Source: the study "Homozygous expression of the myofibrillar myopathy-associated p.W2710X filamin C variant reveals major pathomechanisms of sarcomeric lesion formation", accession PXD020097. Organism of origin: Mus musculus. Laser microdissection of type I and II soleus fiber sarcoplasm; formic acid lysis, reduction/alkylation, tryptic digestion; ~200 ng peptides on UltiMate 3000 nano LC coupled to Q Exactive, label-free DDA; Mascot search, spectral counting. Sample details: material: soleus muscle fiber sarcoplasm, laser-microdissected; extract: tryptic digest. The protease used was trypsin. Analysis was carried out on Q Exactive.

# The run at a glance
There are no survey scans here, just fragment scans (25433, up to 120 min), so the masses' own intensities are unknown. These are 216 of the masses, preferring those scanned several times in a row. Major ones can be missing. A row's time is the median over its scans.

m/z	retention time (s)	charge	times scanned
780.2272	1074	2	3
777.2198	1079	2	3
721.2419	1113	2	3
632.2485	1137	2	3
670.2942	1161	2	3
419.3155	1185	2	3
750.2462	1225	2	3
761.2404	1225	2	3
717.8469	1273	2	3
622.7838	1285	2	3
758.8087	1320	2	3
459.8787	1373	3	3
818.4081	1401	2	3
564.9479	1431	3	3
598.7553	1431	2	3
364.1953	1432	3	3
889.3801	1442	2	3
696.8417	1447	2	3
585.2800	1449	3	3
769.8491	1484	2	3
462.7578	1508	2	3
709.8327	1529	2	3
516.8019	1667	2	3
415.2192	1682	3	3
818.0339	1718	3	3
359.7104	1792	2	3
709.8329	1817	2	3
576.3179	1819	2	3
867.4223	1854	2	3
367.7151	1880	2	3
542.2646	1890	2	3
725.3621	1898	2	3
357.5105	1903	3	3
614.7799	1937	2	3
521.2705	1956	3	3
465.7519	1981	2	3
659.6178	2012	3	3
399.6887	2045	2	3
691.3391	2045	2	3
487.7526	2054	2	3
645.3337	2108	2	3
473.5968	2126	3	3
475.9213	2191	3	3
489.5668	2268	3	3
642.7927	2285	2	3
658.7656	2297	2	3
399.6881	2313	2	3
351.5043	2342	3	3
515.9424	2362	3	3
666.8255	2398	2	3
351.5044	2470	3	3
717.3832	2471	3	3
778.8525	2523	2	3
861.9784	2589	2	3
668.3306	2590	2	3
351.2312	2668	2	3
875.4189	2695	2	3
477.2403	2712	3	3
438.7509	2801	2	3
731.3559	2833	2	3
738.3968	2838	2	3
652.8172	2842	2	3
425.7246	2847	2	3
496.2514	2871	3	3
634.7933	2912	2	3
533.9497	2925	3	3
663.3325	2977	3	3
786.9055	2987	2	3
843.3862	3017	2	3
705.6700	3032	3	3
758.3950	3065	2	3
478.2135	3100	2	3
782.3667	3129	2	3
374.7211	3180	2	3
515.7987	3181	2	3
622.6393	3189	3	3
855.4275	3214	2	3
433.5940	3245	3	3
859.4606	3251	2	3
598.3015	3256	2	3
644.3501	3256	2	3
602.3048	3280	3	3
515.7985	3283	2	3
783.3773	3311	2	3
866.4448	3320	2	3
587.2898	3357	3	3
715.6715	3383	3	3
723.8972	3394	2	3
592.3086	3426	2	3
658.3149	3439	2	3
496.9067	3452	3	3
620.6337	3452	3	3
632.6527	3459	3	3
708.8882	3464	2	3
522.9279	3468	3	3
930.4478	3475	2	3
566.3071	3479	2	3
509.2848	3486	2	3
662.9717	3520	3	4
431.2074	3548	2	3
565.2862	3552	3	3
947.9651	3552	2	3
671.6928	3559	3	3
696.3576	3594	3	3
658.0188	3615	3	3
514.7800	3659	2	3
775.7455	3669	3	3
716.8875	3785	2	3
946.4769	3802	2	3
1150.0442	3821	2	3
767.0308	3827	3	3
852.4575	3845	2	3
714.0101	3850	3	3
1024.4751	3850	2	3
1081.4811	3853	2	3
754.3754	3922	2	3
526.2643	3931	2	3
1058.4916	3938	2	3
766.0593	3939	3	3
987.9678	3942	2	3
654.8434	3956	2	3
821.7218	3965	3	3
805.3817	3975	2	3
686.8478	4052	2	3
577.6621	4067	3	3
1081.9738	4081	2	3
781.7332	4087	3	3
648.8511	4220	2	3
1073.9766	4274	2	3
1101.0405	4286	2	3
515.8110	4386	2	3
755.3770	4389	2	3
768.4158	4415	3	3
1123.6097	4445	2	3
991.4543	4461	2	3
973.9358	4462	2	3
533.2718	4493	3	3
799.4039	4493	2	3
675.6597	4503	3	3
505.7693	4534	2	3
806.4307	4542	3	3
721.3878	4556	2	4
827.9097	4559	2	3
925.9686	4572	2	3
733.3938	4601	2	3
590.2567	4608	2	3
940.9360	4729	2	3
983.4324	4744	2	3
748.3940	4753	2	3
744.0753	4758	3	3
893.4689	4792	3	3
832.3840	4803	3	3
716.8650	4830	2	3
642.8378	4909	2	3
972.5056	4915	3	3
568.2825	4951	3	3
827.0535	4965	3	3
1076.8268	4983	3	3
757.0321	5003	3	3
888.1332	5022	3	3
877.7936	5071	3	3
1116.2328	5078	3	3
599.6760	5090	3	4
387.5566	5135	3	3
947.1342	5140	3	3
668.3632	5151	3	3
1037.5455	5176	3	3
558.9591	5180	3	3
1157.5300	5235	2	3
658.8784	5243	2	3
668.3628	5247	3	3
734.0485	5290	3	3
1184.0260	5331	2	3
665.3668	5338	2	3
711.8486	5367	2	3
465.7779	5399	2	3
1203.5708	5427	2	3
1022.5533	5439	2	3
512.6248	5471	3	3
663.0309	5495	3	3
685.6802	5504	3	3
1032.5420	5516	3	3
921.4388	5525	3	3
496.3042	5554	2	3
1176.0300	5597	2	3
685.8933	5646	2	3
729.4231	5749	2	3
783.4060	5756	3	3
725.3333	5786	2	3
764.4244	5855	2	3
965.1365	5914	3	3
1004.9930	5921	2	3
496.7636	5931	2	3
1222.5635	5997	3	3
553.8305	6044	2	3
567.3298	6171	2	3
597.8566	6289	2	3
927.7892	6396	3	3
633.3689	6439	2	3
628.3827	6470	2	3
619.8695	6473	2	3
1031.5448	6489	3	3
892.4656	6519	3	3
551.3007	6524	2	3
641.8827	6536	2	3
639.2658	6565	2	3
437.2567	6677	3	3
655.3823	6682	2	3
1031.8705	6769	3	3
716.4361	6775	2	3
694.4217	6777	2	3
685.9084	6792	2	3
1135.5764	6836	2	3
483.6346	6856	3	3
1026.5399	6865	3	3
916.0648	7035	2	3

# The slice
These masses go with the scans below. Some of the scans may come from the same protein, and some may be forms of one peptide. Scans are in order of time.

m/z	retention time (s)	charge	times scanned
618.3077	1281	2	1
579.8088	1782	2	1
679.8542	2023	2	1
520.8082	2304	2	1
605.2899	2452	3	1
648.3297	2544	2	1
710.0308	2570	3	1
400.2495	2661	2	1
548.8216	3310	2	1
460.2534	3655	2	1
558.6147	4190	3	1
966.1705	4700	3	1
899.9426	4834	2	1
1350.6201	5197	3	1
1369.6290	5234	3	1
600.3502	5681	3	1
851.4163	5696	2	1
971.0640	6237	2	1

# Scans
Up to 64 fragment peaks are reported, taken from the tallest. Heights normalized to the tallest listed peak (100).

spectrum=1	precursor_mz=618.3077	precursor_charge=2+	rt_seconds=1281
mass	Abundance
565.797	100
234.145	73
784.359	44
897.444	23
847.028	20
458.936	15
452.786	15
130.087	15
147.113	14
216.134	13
Best hit: [Acetyl]-M[Oxidation]TLHKDAFSK
Confidence in the match: 0.70
Other possibilities: none close
Protein: E3 ubiquitin-protein ligase Midline-1 (Mid1, B1AUZ9), if the peptide is right
Peaks accounted for: y1 (147.113) | y2 (234.145) | b6 (784.359) | y1-NH3 (130.087) | y2-H2O (216.134)

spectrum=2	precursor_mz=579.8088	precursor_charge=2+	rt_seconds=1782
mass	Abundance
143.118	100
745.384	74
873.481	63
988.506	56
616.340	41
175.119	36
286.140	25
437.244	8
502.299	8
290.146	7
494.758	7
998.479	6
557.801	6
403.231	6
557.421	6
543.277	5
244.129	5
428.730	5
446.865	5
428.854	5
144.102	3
Best hit: IGDKPSSIADR
Confidence in the match: 0.99
Other possibilities: none close
Protein: Sorting and assembly machinery component 50 homolog (Samm50, Q8BGH2)
Peaks accounted for: y1 (175.119) | y2 (290.146) | y7 (745.384) | y8 (873.481) | y8(2+) (437.244) | y9 (988.506) | y9(2+) (494.758) | b3 (286.140) | y8-NH3(2+) (428.730) | a2 (143.118) | internal-DK (244.129)

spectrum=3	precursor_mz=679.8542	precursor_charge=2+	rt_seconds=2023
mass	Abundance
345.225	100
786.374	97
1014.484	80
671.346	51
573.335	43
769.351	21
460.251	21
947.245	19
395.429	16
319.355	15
Best hit: MDLEPTVIDGIR
Confidence in the match: 0.60
Other possibilities: none close
Protein: Tubulin alpha chain-like 3 (Tubal3, Q3UX10), if the peptide is right
Peaks accounted for: y3 (345.225) | y4 (460.251) | y5 (573.335) | b7 (786.374) | b9 (1014.484) | precursor-NH3(2+) (671.346)

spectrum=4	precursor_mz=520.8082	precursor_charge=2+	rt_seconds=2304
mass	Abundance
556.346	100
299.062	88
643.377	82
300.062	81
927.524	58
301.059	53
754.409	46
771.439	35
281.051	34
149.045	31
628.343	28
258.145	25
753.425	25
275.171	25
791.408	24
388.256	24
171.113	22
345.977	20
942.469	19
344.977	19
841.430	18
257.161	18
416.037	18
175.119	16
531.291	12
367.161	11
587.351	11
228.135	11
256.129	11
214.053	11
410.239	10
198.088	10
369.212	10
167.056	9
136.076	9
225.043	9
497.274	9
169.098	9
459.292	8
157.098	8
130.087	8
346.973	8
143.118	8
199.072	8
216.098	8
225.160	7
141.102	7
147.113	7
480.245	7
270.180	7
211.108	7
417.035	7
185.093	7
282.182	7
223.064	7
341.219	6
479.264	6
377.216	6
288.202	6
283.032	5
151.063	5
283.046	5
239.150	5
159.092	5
Best hit: LGVQSPALQK
Confidence in the match: 0.99
Other possibilities: none close
Protein: Ankyrin repeat domain-containing protein 2 (Ankrd2, Q9WV06)
Peaks accounted for: y1 (147.113) | y2 (275.171) | y3 (388.256) | y4 (459.292) | y5 (556.346) | y6 (643.377) | y7 (771.439) | y9 (927.524) | b2 (171.113) | b3 (270.180) | y1-NH3 (130.087) | y2-H2O (257.161) | y2-NH3 (258.145) | y7-H2O (753.425) | y7-NH3 (754.409) | y7-H2O(2+) (377.216) | a2 (143.118) | internal-SPA (256.129) | internal-PAL (282.182) | internal-SPAL (369.212) | internal-PALQ (410.239)

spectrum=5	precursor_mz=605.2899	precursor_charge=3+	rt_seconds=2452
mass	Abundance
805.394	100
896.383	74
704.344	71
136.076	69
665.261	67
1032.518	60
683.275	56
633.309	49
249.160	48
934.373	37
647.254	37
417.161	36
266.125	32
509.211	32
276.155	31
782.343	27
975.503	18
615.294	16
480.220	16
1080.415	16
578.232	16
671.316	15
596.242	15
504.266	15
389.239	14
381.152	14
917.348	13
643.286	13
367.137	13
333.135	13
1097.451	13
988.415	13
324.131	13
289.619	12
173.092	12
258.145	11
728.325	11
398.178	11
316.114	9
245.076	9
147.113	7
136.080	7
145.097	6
Best hit: HQDQSSVGGLTAEDIEK
Confidence in the match: 0.99
Other possibilities: none close
Protein: Atypical kinase COQ8A, mitochondrial (Coq8a, Q60936)
Peaks accounted for: y1 (147.113) | y2 (276.155) | y3 (389.239) | y4 (504.266) | y5 (633.309) | y6 (704.344) | y7 (805.394) | y9 (975.503) | y10 (1032.518) | b2 (266.125) | b3 (381.152) | b4 (509.211) | b5 (596.242) | b6 (683.275) | b7 (782.343) | b9 (896.383) | y2-H2O (258.145) | y5-H2O (615.294) | b5-H2O (578.232) | b5-H2O(2+) (289.619) | b6-H2O (665.261) | b6-H2O(2+) (333.135) | internal-TA-CO (145.097) | internal-TA (173.092) | internal-ED (245.076) | internal-AED (316.114) | internal-TAED (417.161)

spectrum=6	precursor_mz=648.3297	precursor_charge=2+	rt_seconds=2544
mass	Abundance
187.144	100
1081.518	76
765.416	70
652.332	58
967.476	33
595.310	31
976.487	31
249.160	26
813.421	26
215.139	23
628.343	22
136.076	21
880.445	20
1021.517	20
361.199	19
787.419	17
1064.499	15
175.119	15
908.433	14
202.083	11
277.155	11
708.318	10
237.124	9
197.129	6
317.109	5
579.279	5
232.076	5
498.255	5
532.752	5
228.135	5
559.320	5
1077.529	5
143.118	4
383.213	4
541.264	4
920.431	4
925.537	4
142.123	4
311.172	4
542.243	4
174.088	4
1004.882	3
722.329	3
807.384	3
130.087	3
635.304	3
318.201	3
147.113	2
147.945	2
Best hit: TLNSDLGPHWR
Confidence in the match: 0.99
Other possibilities: none close
Protein: Atypical kinase COQ8A, mitochondrial (Coq8a, Q60936)
Peaks accounted for: y1 (175.119) | y2 (361.199) | y3 (498.255) | y4 (595.310) | y5 (652.332) | y6 (765.416) | y6(2+) (383.213) | y7 (880.445) | y8 (967.476) | y9 (1081.518) | y9(2+) (541.264) | b2 (215.139) | y5-NH3 (635.304) | y9-NH3 (1064.499) | y9-NH3(2+) (532.752) | b2-H2O (197.129) | b3-H2O (311.172) | a2 (187.144) | internal-NS-CO (174.088) | internal-NS (202.083) | internal-LN (228.135) | internal-NSD (317.109)

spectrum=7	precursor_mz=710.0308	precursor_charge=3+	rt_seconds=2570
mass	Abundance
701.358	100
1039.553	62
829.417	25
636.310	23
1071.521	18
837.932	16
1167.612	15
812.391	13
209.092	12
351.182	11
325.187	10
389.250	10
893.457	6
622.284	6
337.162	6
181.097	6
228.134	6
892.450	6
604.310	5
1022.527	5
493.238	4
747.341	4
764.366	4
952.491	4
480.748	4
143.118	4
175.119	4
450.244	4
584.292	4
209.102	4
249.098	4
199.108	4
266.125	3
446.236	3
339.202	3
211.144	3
Best hit: EPVQGEIAHQPLQPTGPSSR
Confidence in the match: 0.90
Other possibilities: none close
Protein: Histidine-rich calcium-binding protein (Hrc, Q9WVE4)
Peaks accounted for: y1 (175.119) | y4 (446.236) | y6 (604.310) | y7 (701.358) | y7(2+) (351.182) | y8 (829.417) | y10 (1039.553) | y11 (1167.612) | y16(2+) (837.932) | y8-NH3 (812.391) | y10-NH3 (1022.527) | b2-H2O (209.092) | b5-H2O (493.238) | b6-H2O (622.284) | b10-H2O (1071.521) | a2 (199.108) | internal-AH (209.102) | internal-PL (211.144) | internal-VQ (228.134) | internal-HQ (266.125) | internal-PVQ (325.187) | internal-AHQ (337.162) | internal-QPL (339.202) | internal-IAHQ (450.244)

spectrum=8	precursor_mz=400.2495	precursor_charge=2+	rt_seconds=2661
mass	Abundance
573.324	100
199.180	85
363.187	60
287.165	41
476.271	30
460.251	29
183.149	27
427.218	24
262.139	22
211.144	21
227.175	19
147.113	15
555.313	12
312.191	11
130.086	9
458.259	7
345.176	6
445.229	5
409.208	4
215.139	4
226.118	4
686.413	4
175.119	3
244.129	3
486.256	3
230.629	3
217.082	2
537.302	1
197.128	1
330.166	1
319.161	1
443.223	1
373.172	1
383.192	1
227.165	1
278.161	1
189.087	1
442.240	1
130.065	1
Best hit: LLPLTDK
Confidence in the match: 0.99
Other possibilities: none close
Protein: Plectin (Plec, Q9QXS1)
Peaks accounted for: y1 (147.113) | y2 (262.139) | y3 (363.187) | y4 (476.271) | y5 (573.324) | y5(2+) (287.165) | y6 (686.413) | b2 (227.175) | y1-NH3 (130.086) | y2-H2O (244.129) | y3-H2O (345.176) | y4-H2O (458.259) | y5-H2O (555.313) | y5-H2O(2+) (278.161) | a2 (199.180) | internal-LP-CO (183.149) | internal-TD-CO (189.087) | internal-LT-H2O (197.128) | internal-LP (211.144) | internal-LT (215.139) | internal-TD (217.082) | internal-PLT (312.191) | internal-LTD (330.166) | internal-PLTD (427.218)

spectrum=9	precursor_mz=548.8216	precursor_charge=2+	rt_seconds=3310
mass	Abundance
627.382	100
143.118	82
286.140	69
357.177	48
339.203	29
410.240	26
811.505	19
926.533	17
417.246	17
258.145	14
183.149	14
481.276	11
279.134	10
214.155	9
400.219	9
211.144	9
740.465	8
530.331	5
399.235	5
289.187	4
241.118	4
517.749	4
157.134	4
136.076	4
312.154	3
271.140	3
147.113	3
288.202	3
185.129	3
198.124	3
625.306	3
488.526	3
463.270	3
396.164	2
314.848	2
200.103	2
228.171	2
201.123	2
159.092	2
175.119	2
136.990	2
Best hit: LGADIIPELR
Confidence in the match: 0.30
Other possibilities: LGDAIIPELR - 0.30; LGADIPIELR - 0.30
The peaks leave doubt about the order of one residue pair.
Protein: Zmym1 protein (Zmym1, Q6P214), if the peptide is right
Peaks accounted for (best match): y1 (175.119) | y2 (288.202) | y3 (417.246) | y5 (627.382) | y6 (740.465) | y8 (926.533) | b4 (357.177) | y3-H2O (399.235) | y3-NH3 (400.219) | a2 (143.118) | a3 (214.155) | internal-IP-CO (183.149) | internal-IP (211.144)

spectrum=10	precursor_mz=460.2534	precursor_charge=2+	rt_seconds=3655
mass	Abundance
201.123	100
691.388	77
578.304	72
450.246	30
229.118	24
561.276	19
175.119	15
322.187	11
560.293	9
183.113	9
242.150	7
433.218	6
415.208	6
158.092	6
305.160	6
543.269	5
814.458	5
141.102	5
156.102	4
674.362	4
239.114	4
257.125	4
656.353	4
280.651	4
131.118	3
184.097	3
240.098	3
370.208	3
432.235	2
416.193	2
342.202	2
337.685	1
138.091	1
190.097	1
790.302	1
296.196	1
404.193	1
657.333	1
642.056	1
Best hit: DLLQQFR
Confidence in the match: 0.99
Other possibilities: none close
Protein: Plectin (Plec, Q9QXS1)
Peaks accounted for: y1 (175.119) | y2 (322.187) | y3 (450.246) | y4 (578.304) | y5 (691.388) | b2 (229.118) | b3 (342.202) | y1-NH3 (158.092) | y2-NH3 (305.160) | y3-H2O (432.235) | y3-NH3 (433.218) | y4-H2O (560.293) | y4-NH3 (561.276) | y5-NH3 (674.362) | y5-NH3(2+) (337.685) | a2 (201.123) | internal-LQ (242.150) | internal-QQ (257.125) | internal-LQQ (370.208) | internal-QQF (404.193)

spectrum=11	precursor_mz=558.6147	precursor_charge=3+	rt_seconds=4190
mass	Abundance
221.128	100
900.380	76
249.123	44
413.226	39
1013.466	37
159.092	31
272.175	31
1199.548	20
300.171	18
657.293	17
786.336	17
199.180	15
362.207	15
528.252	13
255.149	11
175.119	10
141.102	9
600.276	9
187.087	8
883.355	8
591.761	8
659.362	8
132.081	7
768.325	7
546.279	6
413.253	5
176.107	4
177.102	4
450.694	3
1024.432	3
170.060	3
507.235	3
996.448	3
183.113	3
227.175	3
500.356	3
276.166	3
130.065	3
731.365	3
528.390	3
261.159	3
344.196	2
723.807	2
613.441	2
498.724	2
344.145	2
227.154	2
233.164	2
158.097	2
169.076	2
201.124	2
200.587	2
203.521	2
Best hit: TFLIWINEEDHTR
Confidence in the match: 0.99
Other possibilities: none close
Protein: Creatine kinase S-type, mitochondrial (Ckmt2, Q6P8J7)
Peaks accounted for: y1 (175.119) | y2 (276.166) | y3 (413.226) | y4 (528.252) | y5 (657.293) | y6 (786.336) | y7 (900.380) | y7(2+) (450.694) | y8 (1013.466) | y8(2+) (507.235) | y9 (1199.548) | y9(2+) (600.276) | b2 (249.123) | b3 (362.207) | y6-H2O (768.325) | y7-NH3 (883.355) | y8-NH3(2+) (498.724) | y9-NH3(2+) (591.761) | b3-H2O (344.196) | a2 (221.128) | internal-LI-CO (199.180) | internal-LI (227.175) | internal-FL-CO (233.164) | internal-FL (261.159) | internal-IW-CO (272.175) | internal-IW (300.171) | internal-LIW (413.253) | immonium W (159.092)

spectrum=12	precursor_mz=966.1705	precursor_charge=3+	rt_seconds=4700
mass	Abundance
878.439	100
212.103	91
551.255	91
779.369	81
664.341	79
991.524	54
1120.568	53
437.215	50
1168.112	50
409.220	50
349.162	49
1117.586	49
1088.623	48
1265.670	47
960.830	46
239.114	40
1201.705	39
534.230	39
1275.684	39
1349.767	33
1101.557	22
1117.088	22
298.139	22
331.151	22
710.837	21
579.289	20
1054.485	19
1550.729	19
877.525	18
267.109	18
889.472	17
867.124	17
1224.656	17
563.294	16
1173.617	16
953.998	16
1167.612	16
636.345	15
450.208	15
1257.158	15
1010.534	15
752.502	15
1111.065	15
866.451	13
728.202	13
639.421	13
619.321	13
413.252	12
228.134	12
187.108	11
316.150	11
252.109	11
Best hit: unidentified

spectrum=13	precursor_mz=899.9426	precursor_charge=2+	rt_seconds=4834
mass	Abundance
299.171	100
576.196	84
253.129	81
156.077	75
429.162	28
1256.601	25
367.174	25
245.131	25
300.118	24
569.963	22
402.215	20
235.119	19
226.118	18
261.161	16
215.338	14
Best hit: LGQMLSIQDDAFINPH
Confidence in the match: 0.90
Other possibilities: none close
Protein: Atypical kinase COQ8A, mitochondrial (Coq8a, Q60936)
Peaks accounted for: y1 (156.077) | y2 (253.129) | y3 (367.174) | y11 (1256.601) | b3 (299.171) | y2-H2O (235.119) | internal-ML (245.131) | internal-FI (261.161)

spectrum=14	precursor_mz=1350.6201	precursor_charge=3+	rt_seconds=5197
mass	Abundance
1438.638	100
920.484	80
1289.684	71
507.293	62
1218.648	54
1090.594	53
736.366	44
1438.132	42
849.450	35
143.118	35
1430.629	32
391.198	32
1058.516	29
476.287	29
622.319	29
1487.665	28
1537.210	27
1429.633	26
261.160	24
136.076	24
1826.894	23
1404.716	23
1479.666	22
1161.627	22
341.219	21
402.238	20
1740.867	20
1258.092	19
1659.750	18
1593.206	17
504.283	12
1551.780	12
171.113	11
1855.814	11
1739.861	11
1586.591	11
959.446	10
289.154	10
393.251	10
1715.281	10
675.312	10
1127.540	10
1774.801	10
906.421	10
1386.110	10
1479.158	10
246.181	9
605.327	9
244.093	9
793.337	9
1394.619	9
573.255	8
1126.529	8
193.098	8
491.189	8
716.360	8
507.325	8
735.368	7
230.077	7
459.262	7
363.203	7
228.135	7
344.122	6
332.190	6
Best hit: GILGYTEDQVVSC[Carbamidomethyl]DFNSNSHSSTFDAGAGIALNDNFVK
Confidence in the match: 0.99
Other possibilities: none close
Protein: Glyceraldehyde-3-phosphate dehydrogenase (Gapdh, P16858)
Peaks accounted for: y2 (246.181) | y3 (393.251) | y4 (507.293) | y5 (622.319) | y6 (736.366) | y7 (849.450) | y8 (920.484) | y10 (1090.594) | y11 (1161.627) | y12 (1218.648) | y13 (1289.684) | y14 (1404.716) | y15 (1551.780) | y17 (1739.861) | y18 (1826.894) | y22(2+) (1126.529) | y26(2+) (1394.619) | y27(2+) (1438.132) | y28(2+) (1487.665) | y29(2+) (1537.210) | b2 (171.113) | b4 (341.219) | b5 (504.283) | b6 (605.327) | y26-NH3(2+) (1386.110) | y27-NH3(2+) (1429.633) | y28-NH3(2+) (1479.158) | b7-H2O (716.360) | b9-H2O (959.446) | b10-H2O (1058.516) | a2 (143.118) | a5 (476.287) | internal-QV (228.135) | internal-ND (230.077) | internal-DQ (244.093) | internal-NDN (344.122) | internal-NDNF (491.189) | immonium Y (136.076) | y27(2+) M+1 (1438.638) | y28-NH3(2+) M+1 (1479.666) | y17 M+1 (1740.867)

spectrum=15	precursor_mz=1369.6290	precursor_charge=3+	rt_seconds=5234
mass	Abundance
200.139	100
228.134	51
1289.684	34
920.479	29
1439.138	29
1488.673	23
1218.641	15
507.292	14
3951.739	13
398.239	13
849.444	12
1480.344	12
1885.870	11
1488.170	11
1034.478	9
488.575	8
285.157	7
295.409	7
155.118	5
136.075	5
Best hit: [Carbamidomethyl]-GILGYTEDQVVSC[Carbamidomethyl]DFNSNSHSSTFDAGAGIALNDNFVK
Confidence in the match: 0.40
Other possibilities: none close
Protein: Glyceraldehyde-3-phosphate dehydrogenase (Gapdh, P16858), if the peptide is right
Peaks accounted for: y4 (507.292) | y7 (849.444) | y8 (920.479) | y12 (1218.641) | y13 (1289.684) | b2 (228.134) | b4 (398.239) | b9 (1034.478) | a2 (200.139) | immonium Y (136.075)

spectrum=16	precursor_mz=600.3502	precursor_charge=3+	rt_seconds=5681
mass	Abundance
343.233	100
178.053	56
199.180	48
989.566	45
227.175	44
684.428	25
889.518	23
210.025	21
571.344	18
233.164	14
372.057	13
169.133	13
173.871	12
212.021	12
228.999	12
Best hit: LLLEAQAATGFLLDPVK
Confidence in the match: 0.90
Other possibilities: none close
Protein: Plectin (Plec, Q9QXS1)
Peaks accounted for: y3 (343.233) | y5 (571.344) | y6 (684.428) | y9 (989.566) | b2 (227.175) | a2 (199.180)

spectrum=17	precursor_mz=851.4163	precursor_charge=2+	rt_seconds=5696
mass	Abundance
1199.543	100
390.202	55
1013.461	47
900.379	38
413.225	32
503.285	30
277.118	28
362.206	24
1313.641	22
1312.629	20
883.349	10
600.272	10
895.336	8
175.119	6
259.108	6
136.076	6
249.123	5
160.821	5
Against scan 11, this peptide measures about 28.00 Da heavier. The peaks in common include scan 11's y1, y3, y7, y8, y9 and y9(2+). Moved by the same mass: that scan's b2 to 277.118, b3 to 390.202.
Best hit: [Formyl]-TFLIWINEEDHTR
Confidence in the match: 0.85
Other possibilities: none close
Protein: Creatine kinase S-type, mitochondrial (Ckmt2, Q6P8J7)
Peaks accounted for: y1 (175.119) | y3 (413.225) | y7 (900.379) | y8 (1013.461) | y9 (1199.543) | y9(2+) (600.272) | y10 (1312.629) | b2 (277.118) | b3 (390.202) | b4 (503.285) | y7-NH3 (883.349) | b2-H2O (259.108) | a2 (249.123) | a3 (362.206) | y10 M+1 (1313.641)

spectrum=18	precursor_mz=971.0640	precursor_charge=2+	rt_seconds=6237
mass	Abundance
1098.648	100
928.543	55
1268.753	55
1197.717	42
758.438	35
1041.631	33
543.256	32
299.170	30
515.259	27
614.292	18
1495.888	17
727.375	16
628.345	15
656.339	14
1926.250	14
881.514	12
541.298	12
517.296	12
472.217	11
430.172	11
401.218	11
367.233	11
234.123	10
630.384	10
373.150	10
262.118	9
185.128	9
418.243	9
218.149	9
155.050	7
Best hit: LANFGGLAVGLGIGALAEVAK
Confidence in the match: 0.99
Other possibilities: none close
Protein: Atypical kinase COQ8A, mitochondrial (Coq8a, Q60936)
Peaks accounted for: y2 (218.149) | y5 (517.296) | y6 (630.384) | y8 (758.438) | y10 (928.543) | y11 (1041.631) | y12 (1098.648) | y13 (1197.717) | y14 (1268.753) | b2 (185.128) | b3 (299.170) | b6-NH3 (543.256) | b7-NH3 (656.339) | b8-NH3 (727.375) | internal-NF-CO (234.123) | internal-NF (262.118)

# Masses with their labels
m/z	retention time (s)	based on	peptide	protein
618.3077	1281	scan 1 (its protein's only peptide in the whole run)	[Acetyl]-M[Oxidation]TLHKDAFSK (uncertain)	Mid1, if the peptide is right (rests on one peptide)
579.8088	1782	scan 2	IGDKPSSIADR	Samm50
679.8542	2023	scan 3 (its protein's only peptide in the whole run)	MDLEPTVIDGIR (uncertain)	Tubal3, if the peptide is right (rests on one peptide)
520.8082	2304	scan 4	LGVQSPALQK	Ankrd2
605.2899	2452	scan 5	HQDQSSVGGLTAEDIEK	Coq8a
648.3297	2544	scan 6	TLNSDLGPHWR	Coq8a
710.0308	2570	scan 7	EPVQGEIAHQPLQPTGPSSR	Hrc
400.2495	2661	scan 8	LLPLTDK	Plec
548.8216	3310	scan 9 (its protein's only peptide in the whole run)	LGADIIPELR (only a guess)	Zmym1, if the peptide is right (rests on one peptide)
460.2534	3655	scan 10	DLLQQFR	Plec
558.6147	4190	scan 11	TFLIWINEEDHTR	Ckmt2
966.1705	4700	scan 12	not assigned	-
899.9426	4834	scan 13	LGQMLSIQDDAFINPH	Coq8a
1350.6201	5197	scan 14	GILGYTEDQVVSC[Carbamidomethyl]DFNSNSHSSTFDAGAGIALNDNFVK	Gapdh
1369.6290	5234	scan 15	[Carbamidomethyl]-GILGYTEDQVVSC[Carbamidomethyl]DFNSNSHSSTFDAGAGIALNDNFVK (only a guess)	Gapdh, if the peptide is right
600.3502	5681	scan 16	LLLEAQAATGFLLDPVK	Plec
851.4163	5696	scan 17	[Formyl]-TFLIWINEEDHTR	Ckmt2
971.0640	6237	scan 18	LANFGGLAVGLGIGALAEVAK	Coq8a

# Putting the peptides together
- Scans 5, 6, 13 and 18: 4 peptides of Atypical kinase COQ8A, mitochondrial (Coq8a, Q60936). These scans cover residues 161-177, 211-231, 274-289 and 312-322 of its 645 residues.
- Scans 8, 10 and 16: 3 peptides of Plectin (Plec, Q9QXS1). These scans cover residues 3025-3031, 3084-3090 and 3866-3882 of its 4691 residues.